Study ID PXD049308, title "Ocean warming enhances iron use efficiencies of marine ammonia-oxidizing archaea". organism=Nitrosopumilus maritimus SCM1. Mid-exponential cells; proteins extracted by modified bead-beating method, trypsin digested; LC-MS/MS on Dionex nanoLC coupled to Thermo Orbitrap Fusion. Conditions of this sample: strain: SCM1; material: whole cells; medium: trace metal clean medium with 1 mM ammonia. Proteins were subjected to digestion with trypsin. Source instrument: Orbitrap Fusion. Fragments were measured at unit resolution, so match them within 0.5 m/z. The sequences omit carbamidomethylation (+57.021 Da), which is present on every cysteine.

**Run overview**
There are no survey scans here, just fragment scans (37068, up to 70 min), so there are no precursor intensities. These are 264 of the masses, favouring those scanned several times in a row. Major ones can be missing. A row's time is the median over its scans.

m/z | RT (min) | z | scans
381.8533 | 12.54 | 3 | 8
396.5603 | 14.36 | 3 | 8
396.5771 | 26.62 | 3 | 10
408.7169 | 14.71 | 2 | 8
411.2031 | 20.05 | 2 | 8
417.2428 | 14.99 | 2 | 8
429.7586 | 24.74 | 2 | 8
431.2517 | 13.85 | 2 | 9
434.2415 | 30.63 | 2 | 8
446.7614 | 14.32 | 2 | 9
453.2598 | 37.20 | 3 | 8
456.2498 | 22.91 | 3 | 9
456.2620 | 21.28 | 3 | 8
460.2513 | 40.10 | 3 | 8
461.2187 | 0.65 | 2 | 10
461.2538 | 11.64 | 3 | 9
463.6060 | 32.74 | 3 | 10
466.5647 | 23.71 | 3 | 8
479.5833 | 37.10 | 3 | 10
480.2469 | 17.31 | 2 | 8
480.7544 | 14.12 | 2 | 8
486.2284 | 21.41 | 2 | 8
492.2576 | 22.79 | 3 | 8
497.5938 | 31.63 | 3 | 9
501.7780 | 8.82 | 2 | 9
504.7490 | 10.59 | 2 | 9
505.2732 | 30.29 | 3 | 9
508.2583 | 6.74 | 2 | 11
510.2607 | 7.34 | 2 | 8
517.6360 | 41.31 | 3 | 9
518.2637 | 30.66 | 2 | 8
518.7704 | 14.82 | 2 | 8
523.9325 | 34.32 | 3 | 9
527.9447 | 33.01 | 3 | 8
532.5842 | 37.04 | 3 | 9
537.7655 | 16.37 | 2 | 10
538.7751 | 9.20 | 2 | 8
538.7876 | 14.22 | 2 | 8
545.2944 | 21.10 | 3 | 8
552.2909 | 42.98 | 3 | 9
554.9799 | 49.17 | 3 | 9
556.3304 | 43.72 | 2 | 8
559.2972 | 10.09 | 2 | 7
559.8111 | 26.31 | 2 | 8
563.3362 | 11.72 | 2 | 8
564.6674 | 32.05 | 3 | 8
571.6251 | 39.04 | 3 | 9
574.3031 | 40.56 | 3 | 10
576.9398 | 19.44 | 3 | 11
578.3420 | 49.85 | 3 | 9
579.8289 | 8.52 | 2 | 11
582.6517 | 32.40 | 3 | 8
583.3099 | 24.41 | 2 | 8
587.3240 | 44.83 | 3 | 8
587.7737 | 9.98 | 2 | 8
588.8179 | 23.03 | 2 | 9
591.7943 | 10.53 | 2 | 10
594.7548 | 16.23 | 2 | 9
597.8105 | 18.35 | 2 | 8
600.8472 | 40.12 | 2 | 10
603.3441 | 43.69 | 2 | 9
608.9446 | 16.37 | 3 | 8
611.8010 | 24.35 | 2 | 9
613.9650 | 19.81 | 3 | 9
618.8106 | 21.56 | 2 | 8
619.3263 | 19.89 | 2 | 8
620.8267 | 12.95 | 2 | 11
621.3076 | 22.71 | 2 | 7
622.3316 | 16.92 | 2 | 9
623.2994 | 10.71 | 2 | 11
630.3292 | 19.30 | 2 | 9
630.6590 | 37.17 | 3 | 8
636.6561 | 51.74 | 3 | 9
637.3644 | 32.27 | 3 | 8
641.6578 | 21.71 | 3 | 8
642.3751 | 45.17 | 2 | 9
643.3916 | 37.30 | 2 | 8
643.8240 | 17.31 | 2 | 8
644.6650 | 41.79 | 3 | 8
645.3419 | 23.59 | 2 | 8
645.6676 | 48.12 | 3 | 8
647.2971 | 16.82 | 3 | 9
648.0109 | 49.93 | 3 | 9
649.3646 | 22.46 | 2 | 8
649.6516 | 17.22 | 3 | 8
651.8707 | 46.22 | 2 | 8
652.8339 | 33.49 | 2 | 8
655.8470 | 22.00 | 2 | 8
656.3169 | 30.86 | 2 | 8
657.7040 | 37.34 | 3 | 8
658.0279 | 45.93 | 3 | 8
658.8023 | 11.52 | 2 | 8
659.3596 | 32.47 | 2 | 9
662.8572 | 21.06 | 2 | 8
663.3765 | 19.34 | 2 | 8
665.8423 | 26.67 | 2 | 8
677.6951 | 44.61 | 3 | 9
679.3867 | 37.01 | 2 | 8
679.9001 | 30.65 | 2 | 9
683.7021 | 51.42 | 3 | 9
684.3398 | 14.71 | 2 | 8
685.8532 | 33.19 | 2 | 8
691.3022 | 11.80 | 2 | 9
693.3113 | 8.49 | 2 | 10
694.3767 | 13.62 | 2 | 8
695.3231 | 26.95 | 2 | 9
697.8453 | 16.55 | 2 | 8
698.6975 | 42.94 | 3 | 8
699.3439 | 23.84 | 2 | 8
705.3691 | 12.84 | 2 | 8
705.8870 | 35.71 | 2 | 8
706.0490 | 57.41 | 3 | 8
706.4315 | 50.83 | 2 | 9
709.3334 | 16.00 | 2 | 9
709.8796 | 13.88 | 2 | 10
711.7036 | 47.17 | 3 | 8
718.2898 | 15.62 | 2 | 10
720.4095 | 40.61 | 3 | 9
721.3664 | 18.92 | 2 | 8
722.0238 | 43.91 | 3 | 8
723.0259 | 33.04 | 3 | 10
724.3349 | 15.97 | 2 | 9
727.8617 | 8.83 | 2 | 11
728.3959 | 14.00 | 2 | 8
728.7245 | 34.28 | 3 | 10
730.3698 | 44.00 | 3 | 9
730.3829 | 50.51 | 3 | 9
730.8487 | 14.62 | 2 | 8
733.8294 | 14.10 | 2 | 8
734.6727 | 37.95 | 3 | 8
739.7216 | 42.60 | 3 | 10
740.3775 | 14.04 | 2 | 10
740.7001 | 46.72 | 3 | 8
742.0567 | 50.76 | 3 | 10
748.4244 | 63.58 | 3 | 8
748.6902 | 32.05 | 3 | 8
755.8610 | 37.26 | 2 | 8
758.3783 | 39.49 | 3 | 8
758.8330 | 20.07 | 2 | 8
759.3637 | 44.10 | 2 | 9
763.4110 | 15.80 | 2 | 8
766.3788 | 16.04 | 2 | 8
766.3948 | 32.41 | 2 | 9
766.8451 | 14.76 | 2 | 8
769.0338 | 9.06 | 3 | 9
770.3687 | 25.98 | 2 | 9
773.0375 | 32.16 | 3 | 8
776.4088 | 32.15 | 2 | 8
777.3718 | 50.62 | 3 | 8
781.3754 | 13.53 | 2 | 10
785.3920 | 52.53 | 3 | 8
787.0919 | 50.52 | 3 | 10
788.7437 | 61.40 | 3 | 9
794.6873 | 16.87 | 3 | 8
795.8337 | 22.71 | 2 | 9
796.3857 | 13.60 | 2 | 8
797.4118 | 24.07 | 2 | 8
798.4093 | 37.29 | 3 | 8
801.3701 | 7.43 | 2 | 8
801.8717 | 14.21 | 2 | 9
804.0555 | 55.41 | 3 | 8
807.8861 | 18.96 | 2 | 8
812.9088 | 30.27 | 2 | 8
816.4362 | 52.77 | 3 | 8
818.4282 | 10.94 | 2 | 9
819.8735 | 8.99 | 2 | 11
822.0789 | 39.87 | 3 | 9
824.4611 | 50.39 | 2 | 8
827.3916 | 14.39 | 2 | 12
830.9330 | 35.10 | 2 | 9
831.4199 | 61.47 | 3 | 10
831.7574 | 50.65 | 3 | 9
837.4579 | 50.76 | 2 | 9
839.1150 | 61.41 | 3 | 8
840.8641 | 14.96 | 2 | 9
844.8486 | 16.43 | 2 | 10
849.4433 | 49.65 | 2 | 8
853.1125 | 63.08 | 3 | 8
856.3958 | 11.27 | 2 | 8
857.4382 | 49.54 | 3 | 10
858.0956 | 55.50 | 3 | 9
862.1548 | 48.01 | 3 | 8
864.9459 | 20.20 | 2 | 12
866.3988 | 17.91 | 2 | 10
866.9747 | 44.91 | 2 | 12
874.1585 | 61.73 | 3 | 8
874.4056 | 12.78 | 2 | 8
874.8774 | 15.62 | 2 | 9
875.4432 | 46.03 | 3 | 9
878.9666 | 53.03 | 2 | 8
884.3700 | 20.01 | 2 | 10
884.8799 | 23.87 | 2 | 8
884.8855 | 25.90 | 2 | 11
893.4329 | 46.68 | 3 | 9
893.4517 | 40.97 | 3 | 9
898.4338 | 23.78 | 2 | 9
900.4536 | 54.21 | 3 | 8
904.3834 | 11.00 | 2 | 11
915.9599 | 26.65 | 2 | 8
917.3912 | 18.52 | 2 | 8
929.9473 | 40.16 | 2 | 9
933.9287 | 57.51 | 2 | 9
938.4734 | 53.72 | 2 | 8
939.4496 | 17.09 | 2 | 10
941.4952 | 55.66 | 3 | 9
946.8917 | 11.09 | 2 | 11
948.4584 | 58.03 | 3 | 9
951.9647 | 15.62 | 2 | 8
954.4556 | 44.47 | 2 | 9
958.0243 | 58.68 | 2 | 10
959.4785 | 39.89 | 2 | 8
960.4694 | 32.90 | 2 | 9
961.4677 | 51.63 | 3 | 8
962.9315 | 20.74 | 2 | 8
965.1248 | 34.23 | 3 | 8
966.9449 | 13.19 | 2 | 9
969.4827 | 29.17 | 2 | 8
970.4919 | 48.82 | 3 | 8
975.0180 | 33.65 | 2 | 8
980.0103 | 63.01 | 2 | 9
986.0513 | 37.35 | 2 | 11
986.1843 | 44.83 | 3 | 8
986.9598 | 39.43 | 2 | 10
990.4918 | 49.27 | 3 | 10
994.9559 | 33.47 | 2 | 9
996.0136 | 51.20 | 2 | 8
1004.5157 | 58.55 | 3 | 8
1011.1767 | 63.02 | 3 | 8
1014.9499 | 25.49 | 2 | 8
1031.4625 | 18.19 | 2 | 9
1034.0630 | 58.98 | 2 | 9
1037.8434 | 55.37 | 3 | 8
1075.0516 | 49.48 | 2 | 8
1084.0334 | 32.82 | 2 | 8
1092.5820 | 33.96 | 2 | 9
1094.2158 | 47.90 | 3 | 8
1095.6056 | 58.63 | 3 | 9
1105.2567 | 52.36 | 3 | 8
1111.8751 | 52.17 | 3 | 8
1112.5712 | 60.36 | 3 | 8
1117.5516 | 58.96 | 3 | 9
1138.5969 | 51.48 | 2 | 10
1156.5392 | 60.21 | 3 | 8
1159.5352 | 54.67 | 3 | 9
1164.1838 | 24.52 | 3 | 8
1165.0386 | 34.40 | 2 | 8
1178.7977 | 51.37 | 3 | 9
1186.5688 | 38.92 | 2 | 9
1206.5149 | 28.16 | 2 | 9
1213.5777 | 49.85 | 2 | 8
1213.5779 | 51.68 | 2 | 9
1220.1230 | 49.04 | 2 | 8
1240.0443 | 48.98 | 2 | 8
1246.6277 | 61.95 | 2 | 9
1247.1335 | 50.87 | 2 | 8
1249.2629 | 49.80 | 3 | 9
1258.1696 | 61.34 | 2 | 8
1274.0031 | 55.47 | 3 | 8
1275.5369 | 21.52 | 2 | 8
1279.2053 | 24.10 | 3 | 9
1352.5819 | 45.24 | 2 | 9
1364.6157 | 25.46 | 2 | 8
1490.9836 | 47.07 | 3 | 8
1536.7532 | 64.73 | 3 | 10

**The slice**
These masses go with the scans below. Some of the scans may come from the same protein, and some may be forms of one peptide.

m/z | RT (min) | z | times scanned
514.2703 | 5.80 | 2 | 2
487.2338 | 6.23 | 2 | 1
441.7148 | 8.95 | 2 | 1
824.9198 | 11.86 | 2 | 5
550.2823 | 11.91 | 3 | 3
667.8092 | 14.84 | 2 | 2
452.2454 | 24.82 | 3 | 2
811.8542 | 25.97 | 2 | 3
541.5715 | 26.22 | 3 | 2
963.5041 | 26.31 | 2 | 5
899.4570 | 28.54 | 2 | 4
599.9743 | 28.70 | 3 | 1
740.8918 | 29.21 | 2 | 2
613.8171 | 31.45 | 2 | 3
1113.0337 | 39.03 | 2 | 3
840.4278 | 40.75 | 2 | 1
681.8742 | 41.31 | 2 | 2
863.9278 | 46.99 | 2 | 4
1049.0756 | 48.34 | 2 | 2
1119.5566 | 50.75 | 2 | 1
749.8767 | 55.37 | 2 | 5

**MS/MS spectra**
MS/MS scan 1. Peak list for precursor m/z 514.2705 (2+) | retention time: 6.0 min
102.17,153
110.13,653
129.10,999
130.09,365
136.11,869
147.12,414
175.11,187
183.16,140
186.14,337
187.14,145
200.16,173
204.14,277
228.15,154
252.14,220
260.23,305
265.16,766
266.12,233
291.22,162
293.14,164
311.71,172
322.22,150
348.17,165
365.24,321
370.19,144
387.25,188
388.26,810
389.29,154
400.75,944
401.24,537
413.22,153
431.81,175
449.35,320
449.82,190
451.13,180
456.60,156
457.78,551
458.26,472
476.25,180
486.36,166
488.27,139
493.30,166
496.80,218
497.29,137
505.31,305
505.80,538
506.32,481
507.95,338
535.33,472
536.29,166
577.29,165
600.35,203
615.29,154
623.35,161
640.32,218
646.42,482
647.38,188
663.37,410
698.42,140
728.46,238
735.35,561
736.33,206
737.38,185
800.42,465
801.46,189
What each peak is:
147.12: y1 +K
204.14: y2 +G
291.22: y3 +S
388.26: y4 +P
535.33: y5 +F
663.37: y6 +Q
800.42: y7 +H
400.75: y7^2
457.78: y8^2 +N
228.15: b2 +IN
365.24: b3 +H
493.30: b4 +Q
640.32: b5 +F
129.10: y1-18
186.14: y2-18
370.19: y4-18
348.17: b3-17
476.25: b4-17
623.35: b5-17
200.16: a2
505.31: parent-18^2
110.13: imm(H)
389.29: y4+i
536.29: y5+i
801.46: y7+i
Possible sequences:
* INHQFPSGK, probability 0.99

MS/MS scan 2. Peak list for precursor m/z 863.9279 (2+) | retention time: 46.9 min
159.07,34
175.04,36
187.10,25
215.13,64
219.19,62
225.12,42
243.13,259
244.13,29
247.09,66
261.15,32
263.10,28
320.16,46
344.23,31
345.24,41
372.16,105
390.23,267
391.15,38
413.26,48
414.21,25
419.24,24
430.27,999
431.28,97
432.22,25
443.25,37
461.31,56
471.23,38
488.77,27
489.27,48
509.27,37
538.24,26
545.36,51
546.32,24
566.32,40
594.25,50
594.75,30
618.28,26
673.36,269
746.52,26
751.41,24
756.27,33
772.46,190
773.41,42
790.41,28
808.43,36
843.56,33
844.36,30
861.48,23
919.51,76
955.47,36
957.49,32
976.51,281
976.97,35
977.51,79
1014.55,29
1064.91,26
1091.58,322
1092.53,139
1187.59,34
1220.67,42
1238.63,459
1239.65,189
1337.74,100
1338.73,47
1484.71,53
What each peak is:
175.04: y1 +R
430.27: y4 +PGT
545.36: y5 +D
673.36: y7 +GA
772.46: y8 +V
919.51: y9 +F
976.51: y10 +G
488.77: y10^2
1091.58: y11 +D
1238.63: y12 +F
1337.74: y13 +V
1484.71: y14 +F
243.13: b2 +EL
390.23: b3 +F
489.27: b4 +V
751.41: b6 +FD
808.43: b7 +G
955.47: b8 +F
413.26: y4-17
1220.67: y12-18
225.12: b2-18
372.16: b3-18
471.23: b4-18
618.28: b5-18
790.41: b7-18
215.13: a2
461.31: a4
391.15: b3+i
431.28: y4+i
773.41: y8+i
1092.53: y11+i
1239.65: y12+i
1338.73: y13+i
Possible sequences:
* ELFVFDGFVGADPGTR, probability 0.99

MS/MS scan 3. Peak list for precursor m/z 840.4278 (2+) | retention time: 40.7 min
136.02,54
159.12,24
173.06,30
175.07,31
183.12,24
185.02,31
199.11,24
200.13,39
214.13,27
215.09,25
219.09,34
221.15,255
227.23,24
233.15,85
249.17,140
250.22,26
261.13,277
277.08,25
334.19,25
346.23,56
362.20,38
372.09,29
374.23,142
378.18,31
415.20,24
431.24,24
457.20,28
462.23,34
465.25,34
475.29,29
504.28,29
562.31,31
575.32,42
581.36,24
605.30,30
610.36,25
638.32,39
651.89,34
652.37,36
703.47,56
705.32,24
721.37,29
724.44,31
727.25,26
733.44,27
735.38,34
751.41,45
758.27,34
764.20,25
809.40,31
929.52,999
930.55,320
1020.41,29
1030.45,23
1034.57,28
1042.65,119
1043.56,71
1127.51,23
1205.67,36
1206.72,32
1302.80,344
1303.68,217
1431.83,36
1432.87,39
What each peak is:
175.07: y1 +R
462.23: y3 +TW
575.32: y4 +I
703.47: y5 +Q
929.52: y7 +PE
465.25: y7^2
1042.65: y8 +I
1205.67: y9 +Y
1302.80: y10 +P
651.89: y10^2
1431.83: y11 +E
249.17: b2 +TF
378.18: b3 +E
475.29: b4 +P
638.32: b5 +Y
751.41: b6 +I
457.20: b4-18
733.44: b6-18
221.15: a2
610.36: a5
136.02: imm(Y)
159.12: imm(W)
930.55: y7+i
1043.56: y8+i
1206.72: y9+i
1303.68: y10+i
1432.87: y11+i
Possible sequences:
* TFEPYIPEQITWR, probability 0.99

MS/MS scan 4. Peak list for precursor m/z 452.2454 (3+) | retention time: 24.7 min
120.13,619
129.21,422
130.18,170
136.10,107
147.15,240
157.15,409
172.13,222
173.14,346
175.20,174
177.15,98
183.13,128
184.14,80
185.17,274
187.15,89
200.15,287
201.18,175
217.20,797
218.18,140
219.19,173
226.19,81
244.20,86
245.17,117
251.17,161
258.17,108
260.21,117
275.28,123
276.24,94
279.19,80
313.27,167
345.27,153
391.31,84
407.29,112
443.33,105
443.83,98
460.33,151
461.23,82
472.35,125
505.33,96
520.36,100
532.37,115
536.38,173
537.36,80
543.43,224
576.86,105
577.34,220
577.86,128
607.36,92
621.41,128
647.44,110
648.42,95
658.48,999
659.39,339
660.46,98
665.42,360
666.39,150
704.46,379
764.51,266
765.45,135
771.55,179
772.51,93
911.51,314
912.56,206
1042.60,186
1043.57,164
What each peak is:
147.15: y1 +K
275.28: y2 +K
536.38: y4 +NF
665.42: y5 +E
764.51: y6 +V
911.51: y7 +F
1042.60: y8 +M
621.41: y10^2 +AQ
185.17: b2 +LA
313.27: b3 +Q
129.21: y1-18
647.44: y5-18
157.15: a2
120.13: imm(F)
537.36: y4+i
666.39: y5+i
765.45: y6+i
912.56: y7+i
Possible sequences:
* LAQMFVENFKK, probability 0.99

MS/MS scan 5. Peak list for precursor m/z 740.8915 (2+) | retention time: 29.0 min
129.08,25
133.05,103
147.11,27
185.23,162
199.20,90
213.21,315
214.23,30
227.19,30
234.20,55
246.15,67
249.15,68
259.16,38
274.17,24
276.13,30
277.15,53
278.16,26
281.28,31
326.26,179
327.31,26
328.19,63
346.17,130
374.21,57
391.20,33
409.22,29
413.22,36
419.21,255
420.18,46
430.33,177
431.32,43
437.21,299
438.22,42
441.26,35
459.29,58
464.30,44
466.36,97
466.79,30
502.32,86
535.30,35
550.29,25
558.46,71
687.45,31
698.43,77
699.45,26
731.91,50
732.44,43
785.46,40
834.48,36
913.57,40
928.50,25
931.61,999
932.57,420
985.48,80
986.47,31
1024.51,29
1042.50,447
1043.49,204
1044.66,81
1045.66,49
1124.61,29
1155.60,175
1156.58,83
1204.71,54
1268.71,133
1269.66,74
What each peak is:
147.11: y1 +K
278.16: y2 +M
464.30: y4 +GE
535.30: y5 +A
698.43: y6 +Y
985.48: y9 +GTE
1042.50: y10 +G
1155.60: y11 +I
1268.71: y12 +L
213.21: b2 +IV
326.26: b3 +L
129.08: y1-18
1024.51: y10-18
185.23: a2
731.91: parent-18^2
699.45: y6+i
986.47: y9+i
1043.49: y10+i
1156.58: y11+i
1269.66: y12+i
Possible sequences:
* IVLIGGTEYAGEMK, probability 0.99

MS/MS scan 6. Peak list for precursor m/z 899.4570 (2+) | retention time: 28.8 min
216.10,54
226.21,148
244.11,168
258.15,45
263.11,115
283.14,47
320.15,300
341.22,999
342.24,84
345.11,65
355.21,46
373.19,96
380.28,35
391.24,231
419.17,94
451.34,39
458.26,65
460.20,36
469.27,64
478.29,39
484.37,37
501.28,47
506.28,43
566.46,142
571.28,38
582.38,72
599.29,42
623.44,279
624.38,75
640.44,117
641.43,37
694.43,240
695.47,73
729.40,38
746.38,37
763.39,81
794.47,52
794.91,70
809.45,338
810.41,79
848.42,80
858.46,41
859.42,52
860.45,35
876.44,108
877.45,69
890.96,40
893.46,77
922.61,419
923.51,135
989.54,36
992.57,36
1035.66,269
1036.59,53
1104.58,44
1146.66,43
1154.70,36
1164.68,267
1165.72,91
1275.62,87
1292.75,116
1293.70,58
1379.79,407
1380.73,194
What each peak is:
244.11: y2 +PQ
341.22: y3 +P
469.27: y4 +K
566.46: y5 +P
623.44: y6 +G
694.43: y7 +A
809.45: y8 +D
922.61: y9 +I
1035.66: y10 +I
1164.68: y11 +E
1292.75: y12 +Q
1379.79: y13 +S
263.11: b2 +FD
320.15: b3 +G
419.17: b4 +V
506.28: b5 +S
763.39: b7 +QE
876.44: b8 +I
989.54: b9 +I
1104.58: b10 +D
226.21: y2-18
451.34: y4-18
1146.66: y11-18
1275.62: y12-17
746.38: b7-17
858.46: b8-18
859.42: b8-17
391.24: a4
478.29: a5
848.42: a8
624.38: y6+i
695.47: y7+i
810.41: y8+i
860.45: b8-17+i
877.45: b8+i
923.51: y9+i
1036.59: y10+i
1165.72: y11+i
1293.70: y12+i
1380.73: y13+i
Possible sequences:
* FDGVSQEIIDAGPKPPQ, probability 0.99

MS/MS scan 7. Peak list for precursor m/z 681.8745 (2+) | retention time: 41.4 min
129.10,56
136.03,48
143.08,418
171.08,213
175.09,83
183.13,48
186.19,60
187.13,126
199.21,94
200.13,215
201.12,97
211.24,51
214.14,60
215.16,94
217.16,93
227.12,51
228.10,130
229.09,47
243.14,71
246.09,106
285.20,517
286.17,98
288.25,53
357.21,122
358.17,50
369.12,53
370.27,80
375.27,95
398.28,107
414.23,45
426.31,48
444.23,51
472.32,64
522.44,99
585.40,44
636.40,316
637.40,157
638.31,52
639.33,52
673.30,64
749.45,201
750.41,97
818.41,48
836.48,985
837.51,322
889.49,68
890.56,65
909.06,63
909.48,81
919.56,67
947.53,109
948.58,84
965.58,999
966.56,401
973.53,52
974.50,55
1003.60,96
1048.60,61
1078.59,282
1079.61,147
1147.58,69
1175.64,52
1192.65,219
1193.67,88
What each peak is:
175.09: y1 +R
288.25: y2 +L
375.27: y3 +S
522.44: y4 +F
636.40: y5 +N
749.45: y6 +I
836.48: y7 +S
965.58: y8 +E
1078.59: y9 +L
1192.65: y10 +N
171.08: b2 +GI
285.20: b3 +N
398.28: b4 +L
357.21: y3-18
818.41: y7-18
947.53: y8-18
1175.64: y10-17
143.08: a2
370.27: a4
637.40: y5+i
750.41: y6+i
837.51: y7+i
948.58: y8-18+i
966.56: y8+i
1079.61: y9+i
1193.67: y10+i
Possible sequences:
* GINLESINFSLR, probability 0.99

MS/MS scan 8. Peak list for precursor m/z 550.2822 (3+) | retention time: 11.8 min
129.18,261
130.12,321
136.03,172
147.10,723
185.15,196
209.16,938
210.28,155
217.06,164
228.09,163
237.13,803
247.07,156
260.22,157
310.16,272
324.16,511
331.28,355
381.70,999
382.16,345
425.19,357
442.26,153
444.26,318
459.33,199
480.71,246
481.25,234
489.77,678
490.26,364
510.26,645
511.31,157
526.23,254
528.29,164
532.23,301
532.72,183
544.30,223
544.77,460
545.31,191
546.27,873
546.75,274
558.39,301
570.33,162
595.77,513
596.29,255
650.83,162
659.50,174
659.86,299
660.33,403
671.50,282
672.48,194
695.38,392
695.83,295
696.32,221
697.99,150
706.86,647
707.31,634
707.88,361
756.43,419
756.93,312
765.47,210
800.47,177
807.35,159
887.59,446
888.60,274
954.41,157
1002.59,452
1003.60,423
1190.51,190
What each peak is:
147.10: y1 +K
260.22: y2 +I
331.28: y3 +A
459.33: y4 +Q
558.39: y5 +V
671.50: y6 +I
800.47: y7 +E
887.59: y8 +S
444.26: y8^2
1002.59: y9 +D
570.33: y10^2 +H
706.86: y13^2 +SGE
756.43: y14^2 +V
237.13: b2 +HV
324.16: b3 +S
510.26: b5 +GE
381.70: b7^2 +HD
425.19: b8^2 +S
489.77: b9^2 +E
546.27: b10^2 +I
1190.51: b11 +V
595.77: b11^2
659.86: b12^2 +Q
695.38: b13^2 +A
129.18: y1-18
442.26: y4-17
697.99: y13-18^2
480.71: b9-18^2
650.83: b12-18^2
209.16: a2
544.30: parent-18^3
511.31: b5+i
888.60: y8+i
Possible sequences:
* HVSGEHDSEIVQAIK, probability 0.99

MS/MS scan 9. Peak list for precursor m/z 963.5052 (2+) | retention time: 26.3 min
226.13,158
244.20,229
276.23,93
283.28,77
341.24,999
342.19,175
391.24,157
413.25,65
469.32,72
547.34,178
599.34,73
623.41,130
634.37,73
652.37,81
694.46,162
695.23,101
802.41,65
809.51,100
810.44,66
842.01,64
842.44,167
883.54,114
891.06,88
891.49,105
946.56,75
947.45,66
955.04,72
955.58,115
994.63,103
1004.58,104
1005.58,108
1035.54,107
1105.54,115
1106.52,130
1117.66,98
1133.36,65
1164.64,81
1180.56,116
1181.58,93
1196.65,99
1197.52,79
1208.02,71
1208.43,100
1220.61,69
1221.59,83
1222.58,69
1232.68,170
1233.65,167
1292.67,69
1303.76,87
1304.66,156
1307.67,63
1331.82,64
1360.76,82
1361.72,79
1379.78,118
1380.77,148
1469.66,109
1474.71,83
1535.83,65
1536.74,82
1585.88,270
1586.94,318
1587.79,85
Against scan 6, the neutral mass is about 128.10 Da heavier. Recurring here: scan 6's y4, y6, y7, y8, y10, y11, y12 and y13. Moved by the same mass: scan 6's b2 to 391.24 (b3 here), b4 to 547.34 (b5 here), b5 to 634.37 (b6 here), b7 to 891.49 (b8 here), b8 to 1004.58 (b9 here).
What each peak is:
244.20: y2 +PQ
341.24: y3 +P
469.32: y4 +K
623.41: y6 +GP
694.46: y7 +A
809.51: y8 +D
1035.54: y10 +II
1164.64: y11 +E
1292.67: y12 +Q
1379.78: y13 +S
1535.83: y15 +GV
276.23: b2 +KF
391.24: b3 +D
547.34: b5 +GV
634.37: b6 +S
891.49: b8 +QE
1004.58: b9 +I
1117.66: b10 +I
1232.68: b11 +D
1303.76: b12 +A
652.37: b12^2
1360.76: b13 +G
1585.88: b15 +PK
842.01: b16^2 +P
226.13: y2-18
810.44: y8+i
1586.94: b15+i
Possible sequences:
* KFDGVSQEIIDAGPKPPQ, probability 0.99

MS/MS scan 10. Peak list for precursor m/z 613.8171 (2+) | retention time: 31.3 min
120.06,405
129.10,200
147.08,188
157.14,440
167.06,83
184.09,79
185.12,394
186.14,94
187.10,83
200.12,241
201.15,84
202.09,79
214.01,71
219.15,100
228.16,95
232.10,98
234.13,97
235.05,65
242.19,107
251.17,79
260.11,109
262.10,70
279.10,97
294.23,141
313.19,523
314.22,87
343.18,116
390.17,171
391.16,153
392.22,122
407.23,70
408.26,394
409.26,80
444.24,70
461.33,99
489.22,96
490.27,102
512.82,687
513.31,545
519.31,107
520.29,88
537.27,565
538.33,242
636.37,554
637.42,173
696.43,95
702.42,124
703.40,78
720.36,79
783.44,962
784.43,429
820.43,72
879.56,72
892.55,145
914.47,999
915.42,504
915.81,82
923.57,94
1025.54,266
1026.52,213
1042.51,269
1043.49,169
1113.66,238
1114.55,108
Against scan 4, this peptide measures about 128.09 Da lighter. Recurring here: scan 4's b2, b3 and y1. Moved by the same mass: scan 4's y4 to 408.26 (y3 here), y5 to 537.27 (y4 here), y6 to 636.37 (y5 here), y7 to 783.44 (y6 here), y8 to 914.47 (y7 here).
What each peak is:
147.08: y1 +K
294.23: y2 +F
408.26: y3 +N
537.27: y4 +E
636.37: y5 +V
783.44: y6 +F
914.47: y7 +M
1042.51: y8 +Q
1113.66: y9 +A
185.12: b2 +LA
313.19: b3 +Q
444.24: b4 +M
129.10: y1-18
390.17: y3-18
519.31: y4-18
1025.54: y8-17
167.06: b2-18
157.14: a2
120.06: imm(F)
409.26: y3+i
538.33: y4+i
637.42: y5+i
784.43: y6+i
915.42: y7+i
1026.52: y8-17+i
1043.49: y8+i
1114.55: y9+i
Possible sequences:
* LAQMFVENFK, probability 0.99

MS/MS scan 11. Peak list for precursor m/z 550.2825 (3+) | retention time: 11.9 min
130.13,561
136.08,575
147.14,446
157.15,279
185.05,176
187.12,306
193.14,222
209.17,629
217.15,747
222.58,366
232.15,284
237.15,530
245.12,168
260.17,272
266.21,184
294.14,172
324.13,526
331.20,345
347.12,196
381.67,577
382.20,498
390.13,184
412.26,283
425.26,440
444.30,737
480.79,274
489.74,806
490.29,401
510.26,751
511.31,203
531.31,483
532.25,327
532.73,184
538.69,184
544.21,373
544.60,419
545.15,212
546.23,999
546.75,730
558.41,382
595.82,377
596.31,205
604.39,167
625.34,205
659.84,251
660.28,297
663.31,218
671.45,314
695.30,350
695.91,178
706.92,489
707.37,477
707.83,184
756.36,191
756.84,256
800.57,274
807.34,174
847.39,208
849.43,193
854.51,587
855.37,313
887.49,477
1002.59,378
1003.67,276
Same precursor as scan 8 and at about the same time. Recurring here: scan 8's y5, y6, y7, y8, y8^2, y9, y13^2 and y14^2.
What each peak is:
147.14: y1 +K
260.17: y2 +I
331.20: y3 +A
558.41: y5 +VQ
671.45: y6 +I
800.57: y7 +E
887.49: y8 +S
444.30: y8^2
1002.59: y9 +D
663.31: y12^2 +GEH
706.92: y13^2 +S
756.84: y14^2 +V
237.15: b2 +HV
510.26: b5 +SGE
381.67: b7^2 +HD
849.43: b8 +S
425.26: b8^2
489.74: b9^2 +E
546.23: b10^2 +I
595.82: b11^2 +V
660.28: b12^2 +Q
695.30: b13^2 +A
480.79: b9-18^2
209.17: a2
324.13: b3 or b6^2
544.60: parent-18^3
511.31: b5+i
1003.67: y9+i
Possible sequences:
* HVSGEHDSEIVQAIK, probability 0.99

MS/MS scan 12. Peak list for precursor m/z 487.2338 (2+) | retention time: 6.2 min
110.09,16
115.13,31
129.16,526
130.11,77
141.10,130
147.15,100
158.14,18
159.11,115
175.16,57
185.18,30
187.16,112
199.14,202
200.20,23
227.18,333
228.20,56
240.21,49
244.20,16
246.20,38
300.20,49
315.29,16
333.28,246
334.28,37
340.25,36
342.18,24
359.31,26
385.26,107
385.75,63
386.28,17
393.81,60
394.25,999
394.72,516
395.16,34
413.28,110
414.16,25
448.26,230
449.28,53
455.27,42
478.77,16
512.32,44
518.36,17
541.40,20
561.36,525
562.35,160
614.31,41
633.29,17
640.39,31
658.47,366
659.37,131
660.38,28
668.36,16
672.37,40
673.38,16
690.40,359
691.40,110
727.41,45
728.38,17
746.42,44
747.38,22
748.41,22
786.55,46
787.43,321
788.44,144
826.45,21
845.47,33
What each peak is:
175.16: y1 +R
333.28: y3 +GT
448.26: y4 +D
561.36: y5 +I
690.40: y6 +E
787.43: y7 +P
394.25: y7^2
187.16: b2 +AD
413.28: b4 +PE
672.37: y6-18
159.11: a2
385.26: a4 or y7-18^2
414.16: b4+i
449.28: y4+i
562.35: y5+i
691.40: y6+i
788.44: y7+i
Possible sequences:
* ADPEIDGTR, probability 0.99

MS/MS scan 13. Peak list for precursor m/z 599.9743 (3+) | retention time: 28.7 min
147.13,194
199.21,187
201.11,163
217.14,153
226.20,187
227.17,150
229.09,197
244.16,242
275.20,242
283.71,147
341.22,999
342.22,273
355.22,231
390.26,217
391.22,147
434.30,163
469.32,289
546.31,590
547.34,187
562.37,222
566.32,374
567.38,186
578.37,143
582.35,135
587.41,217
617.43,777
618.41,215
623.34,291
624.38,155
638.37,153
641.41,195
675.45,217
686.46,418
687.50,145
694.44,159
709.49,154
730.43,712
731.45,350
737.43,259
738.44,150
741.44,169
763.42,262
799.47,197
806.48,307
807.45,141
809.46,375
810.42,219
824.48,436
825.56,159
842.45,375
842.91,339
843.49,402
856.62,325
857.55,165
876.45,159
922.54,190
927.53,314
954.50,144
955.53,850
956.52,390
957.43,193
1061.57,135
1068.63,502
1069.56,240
The same neutral mass as scan 6, in a different charge state and at about the same time. The peaks in common include that scan's y2, y3, y4, y5, y6, y7, y8 and y9.
What each peak is:
147.13: y1 +Q
244.16: y2 +P
341.22: y3 +P
469.32: y4 +K
566.32: y5 +P
283.71: y5^2
623.34: y6 +G
694.44: y7 +A
809.46: y8 +D
922.54: y9 +I
763.42: b7
876.45: b8 +I
567.38: y5+i
624.38: y6+i
810.42: y8+i
Possible sequences:
* FDGVSQEIIDAGPKPPQ, probability 0.99

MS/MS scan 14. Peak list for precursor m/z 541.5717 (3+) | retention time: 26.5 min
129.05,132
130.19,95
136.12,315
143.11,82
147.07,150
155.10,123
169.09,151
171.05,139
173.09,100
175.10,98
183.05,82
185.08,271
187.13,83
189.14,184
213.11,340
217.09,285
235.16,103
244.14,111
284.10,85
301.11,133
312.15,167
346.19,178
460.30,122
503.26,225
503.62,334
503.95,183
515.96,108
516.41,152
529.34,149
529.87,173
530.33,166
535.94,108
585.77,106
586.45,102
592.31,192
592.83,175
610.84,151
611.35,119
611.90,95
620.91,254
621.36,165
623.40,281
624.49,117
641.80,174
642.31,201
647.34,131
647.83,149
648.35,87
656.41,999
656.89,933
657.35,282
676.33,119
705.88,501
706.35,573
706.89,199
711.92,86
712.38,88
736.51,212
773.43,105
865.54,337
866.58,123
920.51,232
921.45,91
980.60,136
What each peak is:
147.07: y1 +K
642.31: y6
773.43: y7 +M
920.51: y8 +F
529.34: y9^2 +H
610.84: y10^2 +Y
676.33: y11^2 +M
711.92: y12^2 +A
217.09: y2-17
183.05: b2-18
173.09: a2
244.14: a3
136.12: imm(Y)
921.45: y8+i
Possible sequences:
* EAAMYHFMSGYTSK, probability 0.90

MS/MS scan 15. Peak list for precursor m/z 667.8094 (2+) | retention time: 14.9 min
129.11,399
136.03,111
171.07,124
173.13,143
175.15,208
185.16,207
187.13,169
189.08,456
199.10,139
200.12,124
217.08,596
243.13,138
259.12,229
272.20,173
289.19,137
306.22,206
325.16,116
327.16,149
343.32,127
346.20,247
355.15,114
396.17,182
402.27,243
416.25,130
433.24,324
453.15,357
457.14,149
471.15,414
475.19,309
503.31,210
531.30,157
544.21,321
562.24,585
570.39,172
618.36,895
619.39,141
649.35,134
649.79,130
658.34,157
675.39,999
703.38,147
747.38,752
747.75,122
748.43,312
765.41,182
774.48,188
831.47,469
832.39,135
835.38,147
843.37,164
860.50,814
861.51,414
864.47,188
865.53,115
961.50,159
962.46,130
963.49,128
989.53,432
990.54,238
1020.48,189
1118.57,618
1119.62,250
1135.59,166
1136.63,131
What each peak is:
175.15: y1 +R
289.19: y2 +N
402.27: y3 +I
531.30: y4 +E
618.36: y5 +S
747.38: y6 +E
860.50: y7 +L
989.53: y8 +E
1118.57: y9 +E
217.08: b2 +SE
346.20: b3 +E
475.19: b4 +E
272.20: y2-17
199.10: b2-18
457.14: b4-18
189.08: a2
619.39: y5+i
861.51: y7+i
990.54: y8+i
1119.62: y9+i
Possible sequences:
* SEEELESEINR, probability 0.99

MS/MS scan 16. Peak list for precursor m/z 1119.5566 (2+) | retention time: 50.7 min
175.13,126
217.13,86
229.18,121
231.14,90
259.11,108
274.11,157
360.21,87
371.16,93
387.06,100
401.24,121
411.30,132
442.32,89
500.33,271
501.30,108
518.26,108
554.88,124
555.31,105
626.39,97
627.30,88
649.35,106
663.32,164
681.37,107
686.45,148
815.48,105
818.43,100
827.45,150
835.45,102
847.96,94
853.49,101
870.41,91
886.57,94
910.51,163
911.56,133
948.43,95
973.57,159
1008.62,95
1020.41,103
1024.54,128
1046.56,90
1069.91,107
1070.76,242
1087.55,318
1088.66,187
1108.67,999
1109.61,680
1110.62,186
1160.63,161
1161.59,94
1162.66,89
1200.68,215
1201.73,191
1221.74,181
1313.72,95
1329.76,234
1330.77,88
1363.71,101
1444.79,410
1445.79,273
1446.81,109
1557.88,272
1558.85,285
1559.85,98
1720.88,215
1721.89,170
What each peak is:
175.13: y1 +R
401.24: y3 +LL
686.45: y6 +ADV
815.48: y7 +E
886.57: y8 +A
973.57: y9 +S
1087.55: y10 +N
1200.68: y11 +I
1329.76: y12 +E
1444.79: y13 +D
1557.88: y14 +L
1720.88: y15 +Y
274.11: b3 +EGS
518.26: b5 +ML
681.37: b6 +Y
387.06: b4-18
663.32: b6-18
1020.41: b9-18
500.33: y4 or b5-18
1088.66: y10+i
1201.73: y11+i
1330.77: y12+i
1445.79: y13+i
1558.85: y14+i
1721.89: y15+i
Possible sequences:
* EGSMLYLDEINSAEADVLLR, probability 0.99

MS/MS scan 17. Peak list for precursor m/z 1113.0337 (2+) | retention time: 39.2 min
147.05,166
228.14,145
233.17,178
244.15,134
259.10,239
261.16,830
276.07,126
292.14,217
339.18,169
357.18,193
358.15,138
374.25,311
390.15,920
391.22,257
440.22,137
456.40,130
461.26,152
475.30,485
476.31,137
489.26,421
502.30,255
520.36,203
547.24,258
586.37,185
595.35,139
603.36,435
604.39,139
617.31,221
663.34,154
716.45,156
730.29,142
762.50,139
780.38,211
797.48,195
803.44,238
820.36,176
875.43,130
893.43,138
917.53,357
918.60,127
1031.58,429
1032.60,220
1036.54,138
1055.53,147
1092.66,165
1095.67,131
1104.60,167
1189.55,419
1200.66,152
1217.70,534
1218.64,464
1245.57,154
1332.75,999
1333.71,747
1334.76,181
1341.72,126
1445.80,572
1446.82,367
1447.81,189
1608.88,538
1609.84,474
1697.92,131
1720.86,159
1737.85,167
What each peak is:
147.05: y1 +K
374.25: y3 +LN
475.30: y4 +T
603.36: y5 +Q
716.45: y6 +I
803.44: y7 +S
917.53: y8 +N
1031.58: y9 +N
1217.70: y10 +W
1332.75: y11 +D
1445.80: y12 +L
1608.88: y13 +Y
390.15: b3 +MEE
489.26: b4 +V
617.31: b5 +Q
780.38: b6 +Y
893.43: b7 +L
244.15: y2-17
357.18: y3-17
586.37: y5-17
1200.66: y10-17
875.43: b7-18
233.17: a2
461.26: a4
261.16: y2 or b2
391.22: b3+i
476.31: y4+i
604.39: y5+i
1032.60: y9+i
1218.64: y10+i
1333.71: y11+i
1446.82: y12+i
1609.84: y13+i
Possible sequences:
* MEEVQYLDWNNSIQTLNK, probability 0.99

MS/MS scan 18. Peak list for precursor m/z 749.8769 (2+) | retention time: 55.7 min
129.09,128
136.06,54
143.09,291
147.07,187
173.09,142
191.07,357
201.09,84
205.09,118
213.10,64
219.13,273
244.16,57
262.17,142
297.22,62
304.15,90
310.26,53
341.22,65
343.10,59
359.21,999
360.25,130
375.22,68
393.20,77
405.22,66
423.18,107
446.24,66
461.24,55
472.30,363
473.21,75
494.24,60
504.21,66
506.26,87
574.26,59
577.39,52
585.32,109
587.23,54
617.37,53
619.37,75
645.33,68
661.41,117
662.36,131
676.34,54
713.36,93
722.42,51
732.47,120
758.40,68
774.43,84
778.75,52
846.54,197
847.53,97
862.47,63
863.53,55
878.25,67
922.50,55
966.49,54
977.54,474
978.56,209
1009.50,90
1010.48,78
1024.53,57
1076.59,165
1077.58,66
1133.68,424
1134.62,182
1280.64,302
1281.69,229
What each peak is:
147.07: y1 +K
262.17: y2 +D
359.21: y3 +P
472.30: y4 +L
585.32: y5 +L
732.47: y6 +F
846.54: y7 +N
977.54: y8 +M
1076.59: y9 +V
1133.68: y10 +G
1280.64: y11 +F
219.13: b2 +SM
423.18: b4 +FG
129.09: y1-18
244.16: y2-18
341.22: y3-18
201.09: b2-18
405.22: b4-18
504.21: b5-18
1009.50: b9-18
191.07: a2
494.24: a5
360.25: y3+i
473.21: y4+i
847.53: y7+i
978.56: y8+i
1077.58: y9+i
1134.62: y10+i
1281.69: y11+i
Possible sequences:
* SMFGVMNFLLPDK, probability 0.99

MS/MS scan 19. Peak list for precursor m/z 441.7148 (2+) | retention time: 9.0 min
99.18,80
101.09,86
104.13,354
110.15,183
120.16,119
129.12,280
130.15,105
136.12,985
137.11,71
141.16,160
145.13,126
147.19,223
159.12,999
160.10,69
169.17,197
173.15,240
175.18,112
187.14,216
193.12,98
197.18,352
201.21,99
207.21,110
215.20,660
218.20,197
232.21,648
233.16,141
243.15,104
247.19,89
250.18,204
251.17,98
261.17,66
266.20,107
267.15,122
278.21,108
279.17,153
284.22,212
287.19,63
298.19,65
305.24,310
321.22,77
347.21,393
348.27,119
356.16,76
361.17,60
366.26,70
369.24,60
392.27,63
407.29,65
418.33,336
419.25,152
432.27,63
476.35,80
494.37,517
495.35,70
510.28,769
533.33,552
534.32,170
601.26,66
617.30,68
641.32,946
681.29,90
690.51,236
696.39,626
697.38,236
What each peak is:
147.19: y1 +K
218.20: y2 +A
305.24: y3 +S
418.33: y4 +L
533.33: y5 +D
267.15: y5^2
696.39: y6 +Y
187.14: b2 +DA
129.12: y1-18
201.21: y2-17
287.19: y3-18
169.17: b2-18
159.12: a2
136.12: imm(Y)
534.32: y5+i
697.38: y6+i
Possible sequences:
* DAYDLSAK, probability 0.99

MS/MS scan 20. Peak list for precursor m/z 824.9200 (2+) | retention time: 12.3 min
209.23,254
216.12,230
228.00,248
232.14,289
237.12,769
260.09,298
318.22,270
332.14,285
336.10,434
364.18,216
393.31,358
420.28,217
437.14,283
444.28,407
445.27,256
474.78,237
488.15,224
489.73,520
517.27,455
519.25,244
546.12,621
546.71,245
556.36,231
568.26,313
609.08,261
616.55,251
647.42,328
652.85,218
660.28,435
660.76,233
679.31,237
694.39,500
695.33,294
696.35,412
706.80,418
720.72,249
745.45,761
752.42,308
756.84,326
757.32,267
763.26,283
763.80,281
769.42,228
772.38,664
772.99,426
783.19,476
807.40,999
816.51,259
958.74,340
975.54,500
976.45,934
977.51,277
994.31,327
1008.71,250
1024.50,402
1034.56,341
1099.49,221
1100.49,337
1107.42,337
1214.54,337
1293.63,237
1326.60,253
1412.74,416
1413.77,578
Same neutral mass as scan 11, in a different charge state and at about the same time. Shared peaks include that scan's b2, b9^2, y2, y8^2, y13^2 and y14^2.
What each peak is:
260.09: y2 +IK
444.28: y8^2
1412.74: y13
706.80: y13^2
756.84: y14^2 +V
237.12: b2 +HV
647.42: b6
489.73: b9^2 +DSE
209.23: a2
Possible sequences:
* HVSGEHDSEIVQAIK, probability 0.99

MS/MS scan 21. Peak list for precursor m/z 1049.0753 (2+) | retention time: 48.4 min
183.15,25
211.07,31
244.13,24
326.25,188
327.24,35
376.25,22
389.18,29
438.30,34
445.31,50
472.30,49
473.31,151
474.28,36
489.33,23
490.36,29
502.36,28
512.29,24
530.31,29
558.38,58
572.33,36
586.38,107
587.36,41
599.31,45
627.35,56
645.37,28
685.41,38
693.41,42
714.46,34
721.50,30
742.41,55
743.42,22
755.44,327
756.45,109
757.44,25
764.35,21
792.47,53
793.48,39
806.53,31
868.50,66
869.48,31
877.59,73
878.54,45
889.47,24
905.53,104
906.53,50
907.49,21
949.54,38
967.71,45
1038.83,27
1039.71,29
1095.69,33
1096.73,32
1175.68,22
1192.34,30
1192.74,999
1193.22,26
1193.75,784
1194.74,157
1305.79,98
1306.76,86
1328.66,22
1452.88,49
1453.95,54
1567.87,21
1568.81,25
What each peak is:
244.13: y2 +PK
472.30: y5 +GGN
755.44: y8 +PSV
868.50: y9 +I
967.71: y10 +V
1095.69: y12 +GA
1192.74: y13 +P
1305.79: y14 +I
1452.88: y15 +F
1567.87: y16 +D
530.31: b5
645.37: b6 +D
792.47: b7 +F
905.53: b8 +I
949.54: y10-18
1175.68: y13-17
512.29: b5-18
627.35: b6-18
389.18: a4
502.36: a5
764.35: a7
877.59: a8
756.45: y8+i
869.48: y9+i
906.53: b8+i
1306.76: y14+i
1453.95: y15+i
1568.81: y16+i
Possible sequences:
* VGYPLDFIPGAVIPSVGGNPK, probability 0.99

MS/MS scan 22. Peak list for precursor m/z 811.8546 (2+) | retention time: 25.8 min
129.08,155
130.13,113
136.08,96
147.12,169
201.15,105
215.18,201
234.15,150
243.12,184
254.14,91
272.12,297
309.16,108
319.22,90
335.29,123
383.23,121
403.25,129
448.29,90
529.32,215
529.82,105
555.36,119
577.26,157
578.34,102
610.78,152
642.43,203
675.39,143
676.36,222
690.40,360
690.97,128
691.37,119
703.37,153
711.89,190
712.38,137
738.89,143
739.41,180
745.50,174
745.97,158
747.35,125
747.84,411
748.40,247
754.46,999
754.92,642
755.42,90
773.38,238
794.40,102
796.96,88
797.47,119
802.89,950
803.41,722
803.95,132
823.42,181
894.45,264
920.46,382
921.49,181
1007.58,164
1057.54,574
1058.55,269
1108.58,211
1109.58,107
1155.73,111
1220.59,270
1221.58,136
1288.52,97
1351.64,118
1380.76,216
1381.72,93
The same neutral mass as scan 14, in a different charge state. The peaks in common include that scan's y1, y6, y7, y8, y9^2, y10^2, y11^2 and y12^2.
What each peak is:
147.12: y1 +K
234.15: y2 +S
335.29: y3 +T
555.36: y5 +GY
642.43: y6 +S
773.38: y7 +M
920.46: y8 +F
1057.54: y9 +H
529.32: y9^2
1220.59: y10 +Y
610.78: y10^2
1351.64: y11 +M
676.36: y11^2
711.89: y12^2 +A
747.35: y13^2 +A
201.15: b2 +EA
272.12: b3 +A
403.25: b4 +M
703.37: b6 +YH
1288.52: b11
129.08: y1-18
254.14: b3-18
675.39: a6
802.89: parent-18^2
136.08: imm(Y)
921.49: y8+i
1058.55: y9+i
1221.58: y10+i
Possible sequences:
* EAAMYHFMSGYTSK, probability 0.99

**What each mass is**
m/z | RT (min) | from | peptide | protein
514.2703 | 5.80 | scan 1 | INHQFPSGK | pckA
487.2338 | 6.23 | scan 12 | ADPEIDGTR | pckA
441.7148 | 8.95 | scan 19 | DAYDLSAK | pckA
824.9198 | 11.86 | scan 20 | HVSGEHDSEIVQAIK | ATPase associated with various cellular activities AAA_5 (A9A4V7)
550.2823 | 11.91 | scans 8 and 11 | HVSGEHDSEIVQAIK | ATPase associated with various cellular activities AAA_5 (A9A4V7)
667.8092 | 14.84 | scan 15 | SEEELESEINR | Asparagine synthase (A9A2C0)
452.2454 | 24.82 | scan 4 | LAQMFVENFKK | pckA
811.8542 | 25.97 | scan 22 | EAAMYHFMSGYTSK | pckA
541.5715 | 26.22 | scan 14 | EAAMYHFMSGYTSK | pckA
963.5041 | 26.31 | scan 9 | KFDGVSQEIIDAGPKPPQ | pckA
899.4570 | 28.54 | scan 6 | FDGVSQEIIDAGPKPPQ | pckA
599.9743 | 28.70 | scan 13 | FDGVSQEIIDAGPKPPQ | pckA
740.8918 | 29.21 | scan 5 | IVLIGGTEYAGEMK | pckA
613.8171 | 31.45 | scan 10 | LAQMFVENFK | pckA
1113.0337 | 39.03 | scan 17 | MEEVQYLDWNNSIQTLNK | ATPase associated with various cellular activities AAA_5 (A9A4V7)
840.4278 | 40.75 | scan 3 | TFEPYIPEQITWR | Asparagine synthase (A9A2C0)
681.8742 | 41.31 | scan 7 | GINLESINFSLR | ATPase associated with various cellular activities AAA_5 (A9A4V7)
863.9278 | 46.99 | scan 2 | ELFVFDGFVGADPGTR | pckA
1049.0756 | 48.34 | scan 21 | VGYPLDFIPGAVIPSVGGNPK | pckA
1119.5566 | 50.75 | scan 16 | EGSMLYLDEINSAEADVLLR | ATPase associated with various cellular activities AAA_5 (A9A4V7)
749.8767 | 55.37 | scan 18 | SMFGVMNFLLPDK | pckA

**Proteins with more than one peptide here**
- Scans 1, 2, 4, 5, 6, 9, 10, 12, 13, 14, 18, 19, 21 and 22: 12 peptides of Phosphoenolpyruvate carboxykinase (ATP) (pckA, A9A589). These scans cover residues 51-59, 75-90, 135-143, 156-169, 171-183, 290-310, 332-345, 463-470 and 472-499 of its 499 residues.
- Scans 3 and 15: 2 peptides of Asparagine synthase (Nmar_0935, A9A2C0). These scans cover residues 168-178 and 236-248 of its 339 residues.
- Scans 7, 8, 11, 16, 17 and 20: 4 peptides of ATPase associated with various cellular activities AAA_5 (Nmar_1515, A9A4V7). These scans cover residues 1-18, 48-59, 89-108 and 181-195 of its 264 residues.